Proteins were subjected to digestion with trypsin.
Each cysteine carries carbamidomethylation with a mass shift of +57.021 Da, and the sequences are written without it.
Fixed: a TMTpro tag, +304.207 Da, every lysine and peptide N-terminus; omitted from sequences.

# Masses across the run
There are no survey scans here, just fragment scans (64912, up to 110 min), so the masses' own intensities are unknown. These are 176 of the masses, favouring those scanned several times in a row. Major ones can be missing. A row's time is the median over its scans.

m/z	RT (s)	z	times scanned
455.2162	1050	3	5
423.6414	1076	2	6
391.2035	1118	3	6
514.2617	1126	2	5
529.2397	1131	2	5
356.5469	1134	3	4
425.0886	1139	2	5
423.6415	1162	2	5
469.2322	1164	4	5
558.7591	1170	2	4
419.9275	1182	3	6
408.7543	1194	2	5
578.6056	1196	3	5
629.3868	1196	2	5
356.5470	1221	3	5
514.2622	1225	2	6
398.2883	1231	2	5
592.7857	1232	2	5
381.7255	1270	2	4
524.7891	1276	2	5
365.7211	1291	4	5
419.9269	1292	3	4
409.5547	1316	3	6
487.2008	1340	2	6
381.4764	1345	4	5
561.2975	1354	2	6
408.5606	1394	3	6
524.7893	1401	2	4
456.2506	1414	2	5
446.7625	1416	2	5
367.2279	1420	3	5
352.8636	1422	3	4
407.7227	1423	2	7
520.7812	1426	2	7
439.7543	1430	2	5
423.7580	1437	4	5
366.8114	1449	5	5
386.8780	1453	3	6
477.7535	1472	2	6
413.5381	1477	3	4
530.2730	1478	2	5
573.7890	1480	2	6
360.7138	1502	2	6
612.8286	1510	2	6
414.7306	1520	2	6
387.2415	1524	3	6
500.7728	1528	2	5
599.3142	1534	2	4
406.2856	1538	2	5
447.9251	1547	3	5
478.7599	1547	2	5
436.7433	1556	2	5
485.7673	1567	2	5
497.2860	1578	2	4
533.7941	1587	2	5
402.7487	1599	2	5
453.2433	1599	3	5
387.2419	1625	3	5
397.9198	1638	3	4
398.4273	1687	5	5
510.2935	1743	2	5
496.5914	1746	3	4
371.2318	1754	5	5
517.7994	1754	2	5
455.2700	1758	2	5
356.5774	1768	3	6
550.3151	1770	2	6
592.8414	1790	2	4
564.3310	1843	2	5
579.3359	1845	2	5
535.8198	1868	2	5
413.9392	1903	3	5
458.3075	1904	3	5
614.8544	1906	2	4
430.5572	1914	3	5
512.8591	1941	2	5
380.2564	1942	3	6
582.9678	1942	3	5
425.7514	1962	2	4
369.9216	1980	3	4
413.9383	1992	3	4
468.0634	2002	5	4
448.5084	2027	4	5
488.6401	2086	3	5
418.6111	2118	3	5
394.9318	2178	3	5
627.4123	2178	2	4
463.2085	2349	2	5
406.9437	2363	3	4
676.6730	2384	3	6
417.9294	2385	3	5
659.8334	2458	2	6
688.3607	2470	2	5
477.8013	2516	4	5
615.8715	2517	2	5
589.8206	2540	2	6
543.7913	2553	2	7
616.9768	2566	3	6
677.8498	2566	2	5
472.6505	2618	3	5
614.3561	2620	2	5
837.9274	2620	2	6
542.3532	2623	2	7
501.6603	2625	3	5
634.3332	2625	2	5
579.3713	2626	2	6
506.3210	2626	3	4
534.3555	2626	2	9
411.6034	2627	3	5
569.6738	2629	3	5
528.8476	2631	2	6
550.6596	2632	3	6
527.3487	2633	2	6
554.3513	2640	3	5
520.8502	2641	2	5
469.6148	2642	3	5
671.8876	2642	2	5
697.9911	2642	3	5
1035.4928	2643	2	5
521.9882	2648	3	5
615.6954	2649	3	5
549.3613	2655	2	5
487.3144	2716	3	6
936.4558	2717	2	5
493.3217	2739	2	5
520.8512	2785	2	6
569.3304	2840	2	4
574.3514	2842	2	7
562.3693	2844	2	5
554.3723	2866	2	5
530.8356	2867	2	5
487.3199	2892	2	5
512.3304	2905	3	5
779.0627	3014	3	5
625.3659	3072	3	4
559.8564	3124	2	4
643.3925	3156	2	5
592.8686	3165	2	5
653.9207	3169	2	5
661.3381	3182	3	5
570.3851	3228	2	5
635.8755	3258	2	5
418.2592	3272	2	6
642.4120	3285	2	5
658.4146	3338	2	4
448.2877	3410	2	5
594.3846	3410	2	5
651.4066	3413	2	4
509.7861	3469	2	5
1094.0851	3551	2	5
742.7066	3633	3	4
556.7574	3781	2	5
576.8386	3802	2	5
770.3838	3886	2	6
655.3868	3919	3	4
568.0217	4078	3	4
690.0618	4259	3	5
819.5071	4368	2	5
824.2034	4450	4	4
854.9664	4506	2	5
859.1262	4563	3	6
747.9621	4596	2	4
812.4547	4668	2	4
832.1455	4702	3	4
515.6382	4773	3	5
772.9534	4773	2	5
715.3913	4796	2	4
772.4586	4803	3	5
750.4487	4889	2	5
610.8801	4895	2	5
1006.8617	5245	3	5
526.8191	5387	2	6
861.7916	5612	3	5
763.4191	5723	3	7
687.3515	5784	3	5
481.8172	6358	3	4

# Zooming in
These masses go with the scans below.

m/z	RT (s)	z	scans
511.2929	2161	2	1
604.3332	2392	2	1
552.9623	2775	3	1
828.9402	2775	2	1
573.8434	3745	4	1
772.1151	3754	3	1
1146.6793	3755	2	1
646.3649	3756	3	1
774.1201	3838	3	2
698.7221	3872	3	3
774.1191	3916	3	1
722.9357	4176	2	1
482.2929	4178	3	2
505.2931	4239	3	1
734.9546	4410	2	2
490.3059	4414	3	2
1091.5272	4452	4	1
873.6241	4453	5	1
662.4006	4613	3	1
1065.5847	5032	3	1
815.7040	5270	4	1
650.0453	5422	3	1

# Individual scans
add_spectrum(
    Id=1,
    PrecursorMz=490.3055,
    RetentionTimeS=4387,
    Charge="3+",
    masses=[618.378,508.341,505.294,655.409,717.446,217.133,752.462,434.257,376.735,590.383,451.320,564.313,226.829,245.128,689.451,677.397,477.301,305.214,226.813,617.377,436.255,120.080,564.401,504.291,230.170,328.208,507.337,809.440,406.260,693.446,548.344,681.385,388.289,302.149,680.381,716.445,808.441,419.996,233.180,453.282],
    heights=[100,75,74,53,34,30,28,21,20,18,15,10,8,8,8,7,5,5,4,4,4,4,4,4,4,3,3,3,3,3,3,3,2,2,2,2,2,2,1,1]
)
Peaks accounted for:
120.080,F immonium
217.133,internal PF-CO
245.128,internal PF
302.149,internal PFG
305.214,intact tag
328.208,y(3)^2
376.735,y(4)^2
406.260,a(1)
434.257,b(1)
451.320,y(1)
477.301,a(2)
505.294,b(2)
508.341,y(2)
590.383,a(3)
618.378,b(3)
655.409,y(3)
689.451,a(4)
717.446,b(4)
752.462,y(4)
Call: EALVPFGK
Confidence in the match: 99%

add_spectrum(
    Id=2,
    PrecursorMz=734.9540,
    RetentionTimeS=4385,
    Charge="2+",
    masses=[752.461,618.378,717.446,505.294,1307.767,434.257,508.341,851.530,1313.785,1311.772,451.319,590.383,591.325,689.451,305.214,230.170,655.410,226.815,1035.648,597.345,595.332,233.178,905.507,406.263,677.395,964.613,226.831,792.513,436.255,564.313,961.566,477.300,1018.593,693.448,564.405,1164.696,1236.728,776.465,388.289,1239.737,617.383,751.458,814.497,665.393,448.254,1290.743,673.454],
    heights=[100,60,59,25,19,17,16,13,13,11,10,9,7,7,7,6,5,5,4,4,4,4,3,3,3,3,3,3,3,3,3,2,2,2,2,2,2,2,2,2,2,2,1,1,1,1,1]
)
Same neutral mass as scan 1, in a different charge state and at about the same time. Recurring here: scan 1's b(1), b(2), b(3), b(4), y(1), y(2), y(3) and y(4).
Peaks accounted for:
305.214,intact tag
406.263,a(1)
434.257,b(1)
451.319,y(1)
477.300,a(2)
505.294,b(2)
508.341,y(2)
590.383,a(3)
618.378,b(3)
655.410,y(3)
689.451,a(4)
717.446,b(4)
752.461,y(4)
814.497,b(5)
851.530,y(5)
961.566,b(6)
964.613,y(6)
1018.593,b(7)
1035.648,y(7)
Call: EALVPFGK
Confidence in the match: 99%

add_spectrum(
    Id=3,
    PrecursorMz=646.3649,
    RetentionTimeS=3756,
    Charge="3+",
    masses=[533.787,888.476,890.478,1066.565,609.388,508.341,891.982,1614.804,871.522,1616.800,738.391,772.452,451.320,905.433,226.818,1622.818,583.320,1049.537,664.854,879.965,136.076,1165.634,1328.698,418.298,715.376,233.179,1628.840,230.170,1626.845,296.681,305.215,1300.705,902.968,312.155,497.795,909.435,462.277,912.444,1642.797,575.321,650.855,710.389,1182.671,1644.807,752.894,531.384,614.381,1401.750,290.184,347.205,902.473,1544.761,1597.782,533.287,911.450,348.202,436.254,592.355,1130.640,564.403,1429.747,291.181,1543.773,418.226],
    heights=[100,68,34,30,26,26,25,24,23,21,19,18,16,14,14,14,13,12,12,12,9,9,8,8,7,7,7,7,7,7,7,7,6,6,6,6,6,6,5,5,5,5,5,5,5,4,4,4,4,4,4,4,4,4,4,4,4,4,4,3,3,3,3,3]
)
Peaks accounted for:
136.076,Y immonium
296.681,b(2)^2
305.215,intact tag
312.155,internal PVD
418.226,b(4)-NH3^2
436.254,b(1)
451.320,y(1)
508.341,y(2)
533.787,b(6)^2
583.320,b(7)^2
592.355,b(2)
609.388,y(3)
664.854,b(8)^2
715.376,b(9)^2
738.391,b(3)-NH3
772.452,y(4)
871.522,y(5)
1049.537,b(6)-NH3
1066.565,b(6)
1165.634,b(7)
1182.671,y(8)
1300.705,a(8)
1328.698,b(8)
1401.750,a(9)
1429.747,b(9)
Call: MRYPVDVYTGK
Confidence in the match: 99%

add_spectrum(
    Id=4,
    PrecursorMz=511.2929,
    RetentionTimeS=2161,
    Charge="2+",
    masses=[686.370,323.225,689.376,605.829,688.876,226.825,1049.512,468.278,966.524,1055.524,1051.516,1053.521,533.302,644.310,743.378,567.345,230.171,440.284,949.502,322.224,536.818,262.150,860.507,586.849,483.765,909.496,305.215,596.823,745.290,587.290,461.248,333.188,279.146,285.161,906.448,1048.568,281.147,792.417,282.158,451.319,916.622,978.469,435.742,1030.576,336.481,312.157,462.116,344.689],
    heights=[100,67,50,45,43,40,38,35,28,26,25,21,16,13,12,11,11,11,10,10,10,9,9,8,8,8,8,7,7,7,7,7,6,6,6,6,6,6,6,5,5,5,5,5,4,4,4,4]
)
Peaks accounted for: none made
Call: none found

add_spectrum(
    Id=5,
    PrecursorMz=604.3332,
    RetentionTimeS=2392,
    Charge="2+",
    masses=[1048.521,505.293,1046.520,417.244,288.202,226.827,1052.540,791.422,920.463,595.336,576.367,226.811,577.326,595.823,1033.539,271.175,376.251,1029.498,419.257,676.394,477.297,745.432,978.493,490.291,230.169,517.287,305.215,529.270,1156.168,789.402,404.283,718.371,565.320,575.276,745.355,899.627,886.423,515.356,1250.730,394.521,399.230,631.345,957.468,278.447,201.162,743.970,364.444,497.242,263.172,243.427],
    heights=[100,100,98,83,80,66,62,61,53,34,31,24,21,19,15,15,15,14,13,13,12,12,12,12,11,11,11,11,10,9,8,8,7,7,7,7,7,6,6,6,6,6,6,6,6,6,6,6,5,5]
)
Peaks accounted for:
271.175,y(2)-NH3
288.202,y(2)
305.215,intact tag
399.230,y(3)-H2O
417.244,y(3)
419.257,b(1)
490.291,b(2)
577.326,b(3)
595.823,precursor-NH3^2
631.345,y(5)
676.394,b(4)
718.371,y(6)
789.402,y(7)
791.422,b(5)
920.463,b(6)
1033.539,b(7)
Call: NASVDEIR
Confidence in the match: 99%

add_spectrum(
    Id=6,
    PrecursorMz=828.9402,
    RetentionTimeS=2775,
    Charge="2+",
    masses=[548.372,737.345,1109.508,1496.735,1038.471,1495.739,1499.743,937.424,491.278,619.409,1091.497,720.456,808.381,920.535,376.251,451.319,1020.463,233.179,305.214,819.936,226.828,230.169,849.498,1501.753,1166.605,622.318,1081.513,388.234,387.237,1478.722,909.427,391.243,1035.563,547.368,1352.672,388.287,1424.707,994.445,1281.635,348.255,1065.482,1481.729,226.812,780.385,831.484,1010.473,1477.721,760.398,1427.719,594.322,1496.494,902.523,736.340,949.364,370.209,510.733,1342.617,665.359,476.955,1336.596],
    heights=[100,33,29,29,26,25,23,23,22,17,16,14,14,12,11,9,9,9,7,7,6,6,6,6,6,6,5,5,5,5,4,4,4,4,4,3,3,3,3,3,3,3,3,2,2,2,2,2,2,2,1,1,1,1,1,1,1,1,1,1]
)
Peaks accounted for:
305.214,intact tag
348.255,a(1)
376.251,b(1)
451.319,y(1)
491.278,b(2)
548.372,y(2)
594.322,a(3)
619.409,y(3)
622.318,b(3)
720.456,y(4)
737.345,b(4)
780.385,a(5)
808.381,b(5)
819.936,precursor-H2O^2
831.484,y(5)-H2O
849.498,y(5)
902.523,y(6)-H2O
909.427,a(6)
920.535,y(6)
937.424,b(6)
1010.473,a(7)
1020.463,b(7)-H2O
1035.563,y(7)
1038.471,b(7)
1081.513,a(8)
1091.497,b(8)-H2O
1109.508,b(8)
1166.605,y(8)
1281.635,y(9)
Call: ADMDAETAPK
Confidence in the match: 99%

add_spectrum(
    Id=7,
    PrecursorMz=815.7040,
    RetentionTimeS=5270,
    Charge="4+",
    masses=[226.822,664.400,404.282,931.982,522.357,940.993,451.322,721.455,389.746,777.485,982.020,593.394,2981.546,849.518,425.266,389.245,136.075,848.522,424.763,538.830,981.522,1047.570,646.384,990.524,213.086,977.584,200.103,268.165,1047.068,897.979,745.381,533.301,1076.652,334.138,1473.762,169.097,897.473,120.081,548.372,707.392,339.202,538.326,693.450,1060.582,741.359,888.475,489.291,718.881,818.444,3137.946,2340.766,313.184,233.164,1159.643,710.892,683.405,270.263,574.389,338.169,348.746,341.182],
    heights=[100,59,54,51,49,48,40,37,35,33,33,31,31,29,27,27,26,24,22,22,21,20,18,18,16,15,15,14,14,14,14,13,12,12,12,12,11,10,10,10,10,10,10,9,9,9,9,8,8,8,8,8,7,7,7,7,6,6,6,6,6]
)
Peaks accounted for:
120.081,F immonium
313.184,internal IAQ
334.138,internal FDA
451.322,y(1)
522.357,y(2)
533.301,b(2)
593.394,y(3)
646.384,b(3)
721.455,y(4)
818.444,b(13)^2
888.475,b(15)-H2O^2
897.473,b(15)^2
897.979,b(15)^2 isotope
931.982,b(16)-H2O^2
940.993,b(16)^2
981.522,b(17)-H2O^2
982.020,b(17)-NH3^2
990.524,b(17)^2
1047.068,b(18)^2
1047.570,b(18)^2 isotope
Call: NNIPVIAQHTGADSASVIFDAIQAAK
Confidence in the match: 90%

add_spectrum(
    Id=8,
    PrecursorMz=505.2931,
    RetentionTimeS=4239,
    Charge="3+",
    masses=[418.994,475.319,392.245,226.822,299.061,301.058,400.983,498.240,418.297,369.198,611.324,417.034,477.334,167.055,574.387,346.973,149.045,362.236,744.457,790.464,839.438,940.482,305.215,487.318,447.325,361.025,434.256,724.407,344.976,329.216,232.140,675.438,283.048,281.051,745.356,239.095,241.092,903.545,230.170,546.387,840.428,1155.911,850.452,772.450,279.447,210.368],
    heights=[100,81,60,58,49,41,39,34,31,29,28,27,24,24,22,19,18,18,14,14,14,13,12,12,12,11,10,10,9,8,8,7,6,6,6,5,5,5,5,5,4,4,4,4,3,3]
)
Peaks accounted for:
232.140,y(2)
305.215,intact tag
362.236,b(1)
369.198,y(3)
447.325,a(2)
475.319,b(2)
498.240,y(4)
546.387,a(3)
574.387,b(3)
611.324,y(5)
675.438,b(4)
724.407,y(6)
772.450,b(5)-H2O
790.464,b(5)
839.438,y(7)
903.545,b(6)
940.482,y(8)
Call: GLVTS(fo)LIEHGR
Confidence in the match: 90%

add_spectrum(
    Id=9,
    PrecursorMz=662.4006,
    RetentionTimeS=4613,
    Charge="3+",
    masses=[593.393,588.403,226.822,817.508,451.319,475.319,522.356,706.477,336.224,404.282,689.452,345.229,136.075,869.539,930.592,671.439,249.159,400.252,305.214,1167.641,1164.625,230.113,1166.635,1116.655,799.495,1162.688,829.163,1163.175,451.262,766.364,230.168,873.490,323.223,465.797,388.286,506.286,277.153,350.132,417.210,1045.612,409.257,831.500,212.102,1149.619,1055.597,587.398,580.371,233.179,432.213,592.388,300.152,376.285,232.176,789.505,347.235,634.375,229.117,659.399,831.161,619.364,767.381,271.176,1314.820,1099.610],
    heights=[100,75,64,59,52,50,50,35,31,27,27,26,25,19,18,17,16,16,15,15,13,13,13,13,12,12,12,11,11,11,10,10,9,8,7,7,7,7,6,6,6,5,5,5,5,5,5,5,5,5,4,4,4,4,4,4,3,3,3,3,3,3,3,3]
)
Peaks accounted for:
136.075,Y immonium
212.102,internal TQ-H2O
229.117,internal LN(deam)
230.113,internal TQ
249.159,internal YI-CO
277.153,internal YI
300.152,internal LN(deam)A
305.214,intact tag
345.229,y(4)-NH3^2
350.132,internal N(deam)AY
376.285,a(1)
404.282,b(1)
451.319,y(1)
475.319,b(2)
522.356,y(2)
588.403,b(3)
593.393,y(3)
671.439,b(4)-H2O
689.452,b(4)
706.477,y(4)
799.495,b(5)-H2O
817.508,b(5)
869.539,y(5)
930.592,b(6)
1045.612,b(7)
1055.597,y(7)
1116.655,b(8)
Call: VAITQLN(deam)AYIAAK
Confidence in the match: 99%

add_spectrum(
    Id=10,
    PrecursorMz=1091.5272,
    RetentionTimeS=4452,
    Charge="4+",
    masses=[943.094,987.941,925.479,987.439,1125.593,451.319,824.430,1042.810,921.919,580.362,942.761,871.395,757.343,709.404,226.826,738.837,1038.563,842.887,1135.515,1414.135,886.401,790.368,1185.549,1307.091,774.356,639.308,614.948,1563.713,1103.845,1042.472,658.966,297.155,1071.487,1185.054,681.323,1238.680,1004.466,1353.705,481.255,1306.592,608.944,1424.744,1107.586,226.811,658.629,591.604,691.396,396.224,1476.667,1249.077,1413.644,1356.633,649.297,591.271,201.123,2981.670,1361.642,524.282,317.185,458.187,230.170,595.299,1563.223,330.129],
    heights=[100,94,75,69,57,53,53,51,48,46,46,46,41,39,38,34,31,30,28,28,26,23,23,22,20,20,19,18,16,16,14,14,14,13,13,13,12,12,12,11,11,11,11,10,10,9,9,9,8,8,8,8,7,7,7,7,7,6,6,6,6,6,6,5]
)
Peaks accounted for:
201.123,internal IS
297.155,internal AQP
317.185,b(3)^2
330.129,internal DVD
396.224,internal PAQV
451.319,y(1)
458.187,internal QDVD
481.255,b(6)^2
524.282,internal PAQVQ
580.362,y(2)
591.271,b(14)^3
591.604,b(14)^3 isotope
595.299,b(8)^2
614.948,b(15)^3
639.308,internal PAQVQD
658.629,b(16)^3
658.966,b(16)^3 isotope
681.323,b(10)^2
691.396,y(3)-H2O
709.404,y(3)
738.837,b(11)^2
757.343,b(19)^3
774.356,b(12)^2
790.368,b(20)^3
824.430,y(4)
842.887,b(13)^2
871.395,b(22)^3
886.401,b(14)^2
921.919,b(15)^2
925.479,y(5)
942.761,b(24)^3
943.094,b(24)^3 isotope
987.439,b(16)^2
987.941,b(16)^2 isotope
1038.563,y(6)
1042.472,b(27)^3
1042.810,b(27)^3 isotope
1071.487,b(18)^2
1107.586,y(7)-H2O
1125.593,y(7)
1135.515,b(19)^2
1185.054,b(20)^2
1185.549,b(20)^2 isotope
1238.680,y(8)
1249.077,b(21)^2
1306.592,b(22)^2
1307.091,b(22)^2 isotope
1353.705,y(9)
1361.642,b(10)
1413.644,b(24)^2
1424.744,y(10)
1476.667,b(11)
1563.223,b(27)^2
1563.713,b(27)^2 isotope
Call: GRDEAQPMGDDAHSAMPAQVQDVDLADISLTDEEK
Confidence in the match: 99%

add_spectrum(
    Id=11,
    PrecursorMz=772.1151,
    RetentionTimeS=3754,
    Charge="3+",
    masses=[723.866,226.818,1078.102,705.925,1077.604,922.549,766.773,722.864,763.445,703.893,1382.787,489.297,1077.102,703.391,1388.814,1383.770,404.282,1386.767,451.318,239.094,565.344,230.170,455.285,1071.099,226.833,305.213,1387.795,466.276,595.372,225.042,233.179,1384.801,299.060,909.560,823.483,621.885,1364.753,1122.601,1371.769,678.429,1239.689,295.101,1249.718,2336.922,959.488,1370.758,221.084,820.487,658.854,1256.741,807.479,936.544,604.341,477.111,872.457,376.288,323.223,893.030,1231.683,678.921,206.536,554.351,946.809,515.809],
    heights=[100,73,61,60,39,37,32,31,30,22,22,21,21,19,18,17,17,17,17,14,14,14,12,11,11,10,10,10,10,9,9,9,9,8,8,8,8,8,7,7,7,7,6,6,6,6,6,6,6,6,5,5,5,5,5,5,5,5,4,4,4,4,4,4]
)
Peaks accounted for: none made
Call: no peptide assigned

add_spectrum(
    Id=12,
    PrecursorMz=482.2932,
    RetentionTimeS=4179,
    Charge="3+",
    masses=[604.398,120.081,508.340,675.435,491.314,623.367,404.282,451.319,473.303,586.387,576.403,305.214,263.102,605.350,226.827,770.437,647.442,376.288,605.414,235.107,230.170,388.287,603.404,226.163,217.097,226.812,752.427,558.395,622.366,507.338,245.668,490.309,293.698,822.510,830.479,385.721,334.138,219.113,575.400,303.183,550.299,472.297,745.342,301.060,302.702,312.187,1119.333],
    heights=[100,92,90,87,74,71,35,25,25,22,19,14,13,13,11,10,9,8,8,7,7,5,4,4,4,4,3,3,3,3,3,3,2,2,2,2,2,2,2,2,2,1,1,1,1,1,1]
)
Peaks accounted for:
120.081,F immonium
219.113,internal AF
226.163,y(1)^2
235.107,internal FD-CO
263.102,internal FD
303.183,y(3)-H2O^2
305.214,intact tag
312.187,y(3)^2
334.138,internal AFD
376.288,a(1)
385.721,y(4)^2
404.282,b(1)
451.319,y(1)
473.303,b(2)-H2O
491.314,b(2)
508.340,y(2)
576.403,a(3)
586.387,b(3)-H2O
604.398,b(3)
623.367,y(3)
647.442,a(4)
675.435,b(4)
752.427,y(4)-H2O
770.437,y(4)
822.510,b(5)
Call: VSLAFDGK
Confidence in the match: 99%

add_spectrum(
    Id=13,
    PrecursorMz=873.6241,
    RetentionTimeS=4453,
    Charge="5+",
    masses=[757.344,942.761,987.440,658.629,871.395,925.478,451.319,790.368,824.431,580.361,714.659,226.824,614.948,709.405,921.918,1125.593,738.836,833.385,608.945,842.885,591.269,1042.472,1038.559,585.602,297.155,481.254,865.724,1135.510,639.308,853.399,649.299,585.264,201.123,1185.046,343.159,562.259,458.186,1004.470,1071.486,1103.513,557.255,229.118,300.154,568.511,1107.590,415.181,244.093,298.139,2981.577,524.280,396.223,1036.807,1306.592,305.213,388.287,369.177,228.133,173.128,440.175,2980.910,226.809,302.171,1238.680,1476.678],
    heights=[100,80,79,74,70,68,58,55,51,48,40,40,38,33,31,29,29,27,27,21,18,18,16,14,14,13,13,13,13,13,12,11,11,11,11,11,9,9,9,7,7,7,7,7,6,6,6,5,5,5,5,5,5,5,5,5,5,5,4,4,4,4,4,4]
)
Peaks accounted for:
173.128,internal IS-CO
201.123,internal IS
228.133,internal QV
229.118,internal DL
244.093,internal QD
297.155,internal AQP
300.154,internal DLA
302.171,internal SLT
305.213,intact tag
343.159,internal VQD
396.223,internal PAQV
415.181,internal DLAD
451.319,y(1)
458.186,internal QDVD
481.254,b(6)^2
524.280,internal PAQVQ
562.259,b(13)^3
580.361,y(2)
591.269,b(14)^3
614.948,b(15)^3
639.308,internal PAQVQD
658.629,b(16)^3
709.405,y(3)
714.659,b(18)^3
738.836,b(11)^2
757.344,b(19)^3
790.368,b(20)^3
824.431,y(4)
842.885,b(13)^2
871.395,b(22)^3
921.918,b(15)^2
925.478,y(5)
942.761,b(24)^3
987.440,b(16)^2
1038.559,y(6)
1042.472,b(27)^3
1071.486,b(18)^2
1107.590,y(7)-H2O
1125.593,y(7)
1135.510,b(19)^2
1185.046,b(20)^2
1238.680,y(8)
1306.592,b(22)^2
1476.678,b(11)
Call: GRDEAQPMGDDAHSAMPAQVQDVDLADISLTDEEK picked at isotope +1
Confidence in the match: 99%

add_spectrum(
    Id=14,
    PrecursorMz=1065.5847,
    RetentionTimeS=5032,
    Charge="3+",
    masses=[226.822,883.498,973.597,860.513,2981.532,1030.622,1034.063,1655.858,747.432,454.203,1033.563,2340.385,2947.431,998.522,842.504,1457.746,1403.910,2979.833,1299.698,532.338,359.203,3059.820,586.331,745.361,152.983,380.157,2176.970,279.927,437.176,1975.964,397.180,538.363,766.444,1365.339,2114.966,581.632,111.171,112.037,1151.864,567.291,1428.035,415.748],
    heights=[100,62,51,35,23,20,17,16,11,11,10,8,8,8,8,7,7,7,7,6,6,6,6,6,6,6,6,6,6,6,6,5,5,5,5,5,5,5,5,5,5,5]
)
Peaks accounted for:
359.203,y(3)
397.180,internal PNGQ
532.338,b(2)
586.331,y(5)
747.432,b(4)
842.504,b(5)-H2O
860.513,b(5)
883.498,y(8)
973.597,b(6)
998.522,y(9)
1030.622,b(7)
1299.698,y(12)
1457.746,y(14)
1655.858,y(16)
Call: NINTLLGPNGQLPTGTSTIDPSINLSPR
Confidence in the match: 90%

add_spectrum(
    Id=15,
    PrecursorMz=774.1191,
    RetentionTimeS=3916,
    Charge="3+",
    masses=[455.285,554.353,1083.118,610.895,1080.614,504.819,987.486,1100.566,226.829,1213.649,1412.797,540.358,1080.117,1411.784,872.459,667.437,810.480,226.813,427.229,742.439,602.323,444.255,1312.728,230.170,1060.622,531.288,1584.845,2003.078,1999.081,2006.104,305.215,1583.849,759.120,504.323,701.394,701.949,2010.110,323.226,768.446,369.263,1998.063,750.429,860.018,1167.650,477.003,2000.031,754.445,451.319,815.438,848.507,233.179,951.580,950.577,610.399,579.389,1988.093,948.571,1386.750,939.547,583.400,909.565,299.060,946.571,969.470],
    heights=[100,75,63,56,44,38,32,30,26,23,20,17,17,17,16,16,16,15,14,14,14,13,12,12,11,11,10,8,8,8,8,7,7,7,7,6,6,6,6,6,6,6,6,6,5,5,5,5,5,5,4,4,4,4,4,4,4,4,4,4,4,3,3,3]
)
Peaks accounted for:
305.215,intact tag
369.263,b(1)^2
427.229,y(4)-NH3
444.255,y(4)
455.285,b(3)^2
504.819,b(4)^2
531.288,y(5)
554.353,b(5)^2
602.323,y(6)
610.895,b(6)^2
667.437,b(7)^2
701.394,y(7)
768.446,precursor-NH3^3
810.480,b(10)^2
815.438,y(8)
860.018,b(11)^2
872.459,y(9)
909.565,b(3)
969.470,y(10)-H2O
987.486,y(10)
1100.566,y(11)
1213.649,y(12)
1312.728,y(13)
1411.784,y(14)
1412.797,y(14) isotope
1583.849,y(16)
1584.845,y(16) isotope
Call: KGDVVILS(fo)GNVASPATR
Confidence in the match: 90%

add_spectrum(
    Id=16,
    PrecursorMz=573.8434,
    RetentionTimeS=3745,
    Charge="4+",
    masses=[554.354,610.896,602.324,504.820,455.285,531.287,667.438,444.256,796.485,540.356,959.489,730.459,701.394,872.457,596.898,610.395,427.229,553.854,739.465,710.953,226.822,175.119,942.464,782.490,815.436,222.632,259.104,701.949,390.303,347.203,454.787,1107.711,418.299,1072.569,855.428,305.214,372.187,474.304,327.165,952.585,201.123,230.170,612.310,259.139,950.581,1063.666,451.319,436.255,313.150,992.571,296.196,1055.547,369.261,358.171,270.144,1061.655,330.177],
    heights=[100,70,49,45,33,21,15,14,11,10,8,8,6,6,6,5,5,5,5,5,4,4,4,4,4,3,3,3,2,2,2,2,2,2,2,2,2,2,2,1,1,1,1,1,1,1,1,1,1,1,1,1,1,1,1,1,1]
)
Relative to scan 15, this peptide measures about 27.99 Da lighter. Recurring here: that scan's b(6)^2, b(7)^2, y(4), y(5), y(6), y(7), y(8) and y(9). Shifted by that mass, divided by the ion's charge: that scan's b(10)^2 to 796.485, y(10) to 959.489, y(11) to 1072.569.
Peaks accounted for:
175.119,y(1)
201.123,internal LS
222.632,y(4)^2
259.104,internal SGN
259.139,y(2)-NH3
270.144,internal PAT
305.214,intact tag
327.165,internal ASPA
330.177,y(3)-NH3
347.203,y(3)
358.171,internal SGNV
369.261,b(1)^2
372.187,internal LSGN
427.229,y(4)-NH3
444.256,y(4)
455.285,b(3)^2
504.820,b(4)^2
531.287,y(5)
554.354,b(5)^2
602.324,y(6)
610.896,b(6)^2
667.438,b(7)^2
701.394,y(7)
701.949,b(8)-H2O^2
710.953,b(8)^2
730.459,b(9)-H2O^2
739.465,b(9)^2
796.485,b(10)^2
815.436,y(8)
855.428,y(9)-NH3
872.457,y(9)
942.464,y(10)-NH3
959.489,y(10)
1055.547,y(11)-NH3
1072.569,y(11)
Call: KGDVVILSGNVASPATR
Confidence in the match: 99%

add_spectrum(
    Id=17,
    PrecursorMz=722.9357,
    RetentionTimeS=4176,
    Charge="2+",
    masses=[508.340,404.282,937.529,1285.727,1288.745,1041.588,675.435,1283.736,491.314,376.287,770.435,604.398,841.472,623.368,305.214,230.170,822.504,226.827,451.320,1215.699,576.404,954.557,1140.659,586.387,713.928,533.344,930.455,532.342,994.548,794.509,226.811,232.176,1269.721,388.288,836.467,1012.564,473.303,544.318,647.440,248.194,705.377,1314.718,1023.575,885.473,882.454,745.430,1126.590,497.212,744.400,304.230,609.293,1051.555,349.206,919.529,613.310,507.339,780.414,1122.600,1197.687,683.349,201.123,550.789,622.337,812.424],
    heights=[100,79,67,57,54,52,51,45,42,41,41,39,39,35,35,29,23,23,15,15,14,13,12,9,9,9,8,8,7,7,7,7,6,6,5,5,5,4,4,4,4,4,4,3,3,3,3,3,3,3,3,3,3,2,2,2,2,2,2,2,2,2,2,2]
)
Same neutral mass as scan 12, at another charge and at about the same time. The peaks in common include that scan's b(2), b(3), b(4), b(5), y(1), y(2), y(3) and y(4).
Peaks accounted for:
201.123,internal SL
305.214,intact tag
376.287,a(1)
404.282,b(1)
451.320,y(1)
473.303,b(2)-H2O
491.314,b(2)
508.340,y(2)
576.404,a(3)
586.387,b(3)-H2O
604.398,b(3)
623.368,y(3)
647.440,a(4)
675.435,b(4)
713.928,precursor-H2O^2
770.435,y(4)
794.509,a(5)
822.504,b(5)
841.472,y(5)
937.529,b(6)
954.557,y(6)
994.548,b(7)
1023.575,y(7)-H2O
1041.588,y(7)
Call: VSLAFDGK
Confidence in the match: 99%

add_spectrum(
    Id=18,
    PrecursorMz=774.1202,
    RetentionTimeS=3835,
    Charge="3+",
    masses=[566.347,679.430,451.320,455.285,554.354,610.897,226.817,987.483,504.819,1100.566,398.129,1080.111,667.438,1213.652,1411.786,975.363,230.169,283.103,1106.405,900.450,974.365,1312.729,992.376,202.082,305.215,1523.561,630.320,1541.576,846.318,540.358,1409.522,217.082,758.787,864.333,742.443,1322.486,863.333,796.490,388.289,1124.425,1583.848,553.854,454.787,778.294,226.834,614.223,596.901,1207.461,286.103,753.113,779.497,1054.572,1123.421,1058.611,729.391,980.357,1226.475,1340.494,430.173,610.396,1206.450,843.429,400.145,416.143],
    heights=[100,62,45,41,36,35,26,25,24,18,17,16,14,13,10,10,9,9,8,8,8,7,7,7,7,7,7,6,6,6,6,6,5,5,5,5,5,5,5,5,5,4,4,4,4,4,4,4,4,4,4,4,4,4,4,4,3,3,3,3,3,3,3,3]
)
The same precursor as scan 15. A modification may sit on another residue here, which would move the fragments between the two sites. Shared peaks include scan 15's b(6)^2, b(7)^2, y(10), y(11), y(12), y(13), y(14) and y(16).
Peaks accounted for:
305.215,intact tag
455.285,b(3)^2
504.819,b(4)^2
554.354,b(5)^2
610.897,b(6)^2
630.320,y(6)
667.438,b(7)^2
729.391,y(7)
796.490,b(10)^2
843.429,y(8)
900.450,y(9)
987.483,y(10)
1100.566,y(11)
1213.652,y(12)
1312.729,y(13)
1411.786,y(14)
1583.848,y(16)
Call: KGDVVILSGNVAS(fo)PATR
Confidence in the match: 50%
Also possible: KGDVVILSGNVASPAT(fo)R (35%)
The doubt is over which residue is modified.

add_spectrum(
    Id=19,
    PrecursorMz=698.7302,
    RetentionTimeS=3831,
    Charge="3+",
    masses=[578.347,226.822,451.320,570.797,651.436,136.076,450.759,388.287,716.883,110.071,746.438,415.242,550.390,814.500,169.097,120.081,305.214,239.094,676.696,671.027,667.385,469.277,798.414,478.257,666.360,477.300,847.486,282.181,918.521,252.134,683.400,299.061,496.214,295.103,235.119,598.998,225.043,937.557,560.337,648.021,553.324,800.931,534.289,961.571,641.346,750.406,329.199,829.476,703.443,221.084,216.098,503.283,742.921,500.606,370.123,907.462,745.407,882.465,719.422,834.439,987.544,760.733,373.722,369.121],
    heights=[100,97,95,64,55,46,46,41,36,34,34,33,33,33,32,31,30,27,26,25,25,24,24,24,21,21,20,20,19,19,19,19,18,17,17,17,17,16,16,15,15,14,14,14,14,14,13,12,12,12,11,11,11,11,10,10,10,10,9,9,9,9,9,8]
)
Peaks accounted for:
120.081,F immonium
136.076,Y immonium
305.214,intact tag
451.320,y(1)
477.300,b(2)
550.390,y(2)
560.337,b(3)-H2O
578.347,b(3)
651.436,y(3)
666.360,y(9)-NH3^2
746.438,b(5)
750.406,y(11)-NH3^2
800.931,y(12)-NH3^2
814.500,y(4)
829.476,b(6)-H2O
847.486,b(6)
918.521,b(7)
961.571,y(5)
987.544,b(8)-H2O
Call: TATPATASQFYTVK
Confidence in the match: 99%

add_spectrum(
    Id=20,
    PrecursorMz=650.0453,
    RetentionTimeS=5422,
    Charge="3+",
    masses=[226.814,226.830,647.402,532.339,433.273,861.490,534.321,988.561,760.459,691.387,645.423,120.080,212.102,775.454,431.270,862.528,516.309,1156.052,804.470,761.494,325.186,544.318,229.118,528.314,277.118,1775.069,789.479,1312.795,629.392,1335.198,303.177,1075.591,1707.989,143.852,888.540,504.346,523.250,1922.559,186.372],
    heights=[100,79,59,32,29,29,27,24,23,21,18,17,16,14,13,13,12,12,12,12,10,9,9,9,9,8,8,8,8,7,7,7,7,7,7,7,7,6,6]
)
Peaks accounted for:
120.080,F immonium
303.177,y(3)
433.273,b(1)
504.346,a(2)
532.339,b(2)
544.318,y(5)
645.423,b(3)
691.387,y(6)
804.470,y(7)
861.490,y(8)
988.561,b(6)
1075.591,y(10)
Call: QVIDLDVGLFQLAGR
Confidence in the match: 99%

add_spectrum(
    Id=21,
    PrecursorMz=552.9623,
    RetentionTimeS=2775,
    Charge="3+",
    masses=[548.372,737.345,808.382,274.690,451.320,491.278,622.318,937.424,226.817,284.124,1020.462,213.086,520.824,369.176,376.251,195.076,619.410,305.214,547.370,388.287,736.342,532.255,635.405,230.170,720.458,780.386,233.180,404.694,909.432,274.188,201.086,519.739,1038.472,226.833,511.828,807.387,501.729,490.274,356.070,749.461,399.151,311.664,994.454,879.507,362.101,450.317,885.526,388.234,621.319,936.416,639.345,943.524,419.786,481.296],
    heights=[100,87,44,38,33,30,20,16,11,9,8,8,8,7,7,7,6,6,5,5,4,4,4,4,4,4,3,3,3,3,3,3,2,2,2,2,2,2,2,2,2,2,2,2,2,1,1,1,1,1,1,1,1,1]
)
The same neutral mass as scan 6, at another charge and at about the same time. Recurring here: scan 6's b(4), b(5), b(6), b(7), y(1), y(2), y(3) and y(4).
Peaks accounted for:
201.086,internal AE
274.690,y(2)^2
305.214,intact tag
362.101,internal DMD
376.251,b(1)
451.320,y(1)
491.278,b(2)
548.372,y(2)
619.410,y(3)
622.318,b(3)
720.458,y(4)
737.345,b(4)
780.386,a(5)
808.382,b(5)
909.432,a(6)
937.424,b(6)
1020.462,b(7)-H2O
1038.472,b(7)
Call: ADMDAETAPK
Confidence in the match: 99%

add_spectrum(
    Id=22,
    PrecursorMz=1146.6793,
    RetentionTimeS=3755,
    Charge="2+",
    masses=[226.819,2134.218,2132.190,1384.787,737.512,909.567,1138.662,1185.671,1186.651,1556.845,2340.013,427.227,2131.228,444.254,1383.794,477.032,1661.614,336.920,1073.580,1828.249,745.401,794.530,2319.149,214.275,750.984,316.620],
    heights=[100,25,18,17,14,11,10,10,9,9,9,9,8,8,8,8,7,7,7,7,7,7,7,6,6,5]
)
Relative to scan 15, this peptide measures about 27.99 Da lighter. Shared peaks include that scan's b(3) and y(4). Moved by the same mass: that scan's y(12) to 1185.671, y(14) to 1383.794.
Peaks accounted for:
427.227,y(4)-NH3
444.254,y(4)
737.512,b(1)
794.530,b(2)
909.567,b(3)
1185.671,y(12)
1383.794,y(14)
Call: KGDVVILSGNVASPATR
Confidence in the match: 90%

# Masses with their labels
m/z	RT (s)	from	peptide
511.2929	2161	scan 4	unknown
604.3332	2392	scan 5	NASVDEIR
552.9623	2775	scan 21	ADMDAETAPK
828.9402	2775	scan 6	ADMDAETAPK
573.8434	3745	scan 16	KGDVVILSGNVASPATR
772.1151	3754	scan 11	unknown
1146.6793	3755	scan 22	KGDVVILSGNVASPATR
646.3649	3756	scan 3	MRYPVDVYTGK
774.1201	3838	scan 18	KGDVVILSGNVAS(fo)PATR (site uncertain)
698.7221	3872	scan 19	TATPATASQFYTVK
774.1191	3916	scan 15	KGDVVILS(fo)GNVASPATR
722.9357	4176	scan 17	VSLAFDGK
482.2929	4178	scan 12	VSLAFDGK
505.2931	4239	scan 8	GLVTS(fo)LIEHGR
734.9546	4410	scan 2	EALVPFGK
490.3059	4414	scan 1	EALVPFGK
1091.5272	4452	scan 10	GRDEAQPMGDDAHSAMPAQVQDVDLADISLTDEEK
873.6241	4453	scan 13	GRDEAQPMGDDAHSAMPAQVQDVDLADISLTDEEK picked at isotope +1
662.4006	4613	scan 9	VAITQLN(deam)AYIAAK
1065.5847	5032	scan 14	NINTLLGPNGQLPTGTSTIDPSINLSPR
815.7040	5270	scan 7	NNIPVIAQHTGADSASVIFDAIQAAK
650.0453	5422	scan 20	QVIDLDVGLFQLAGR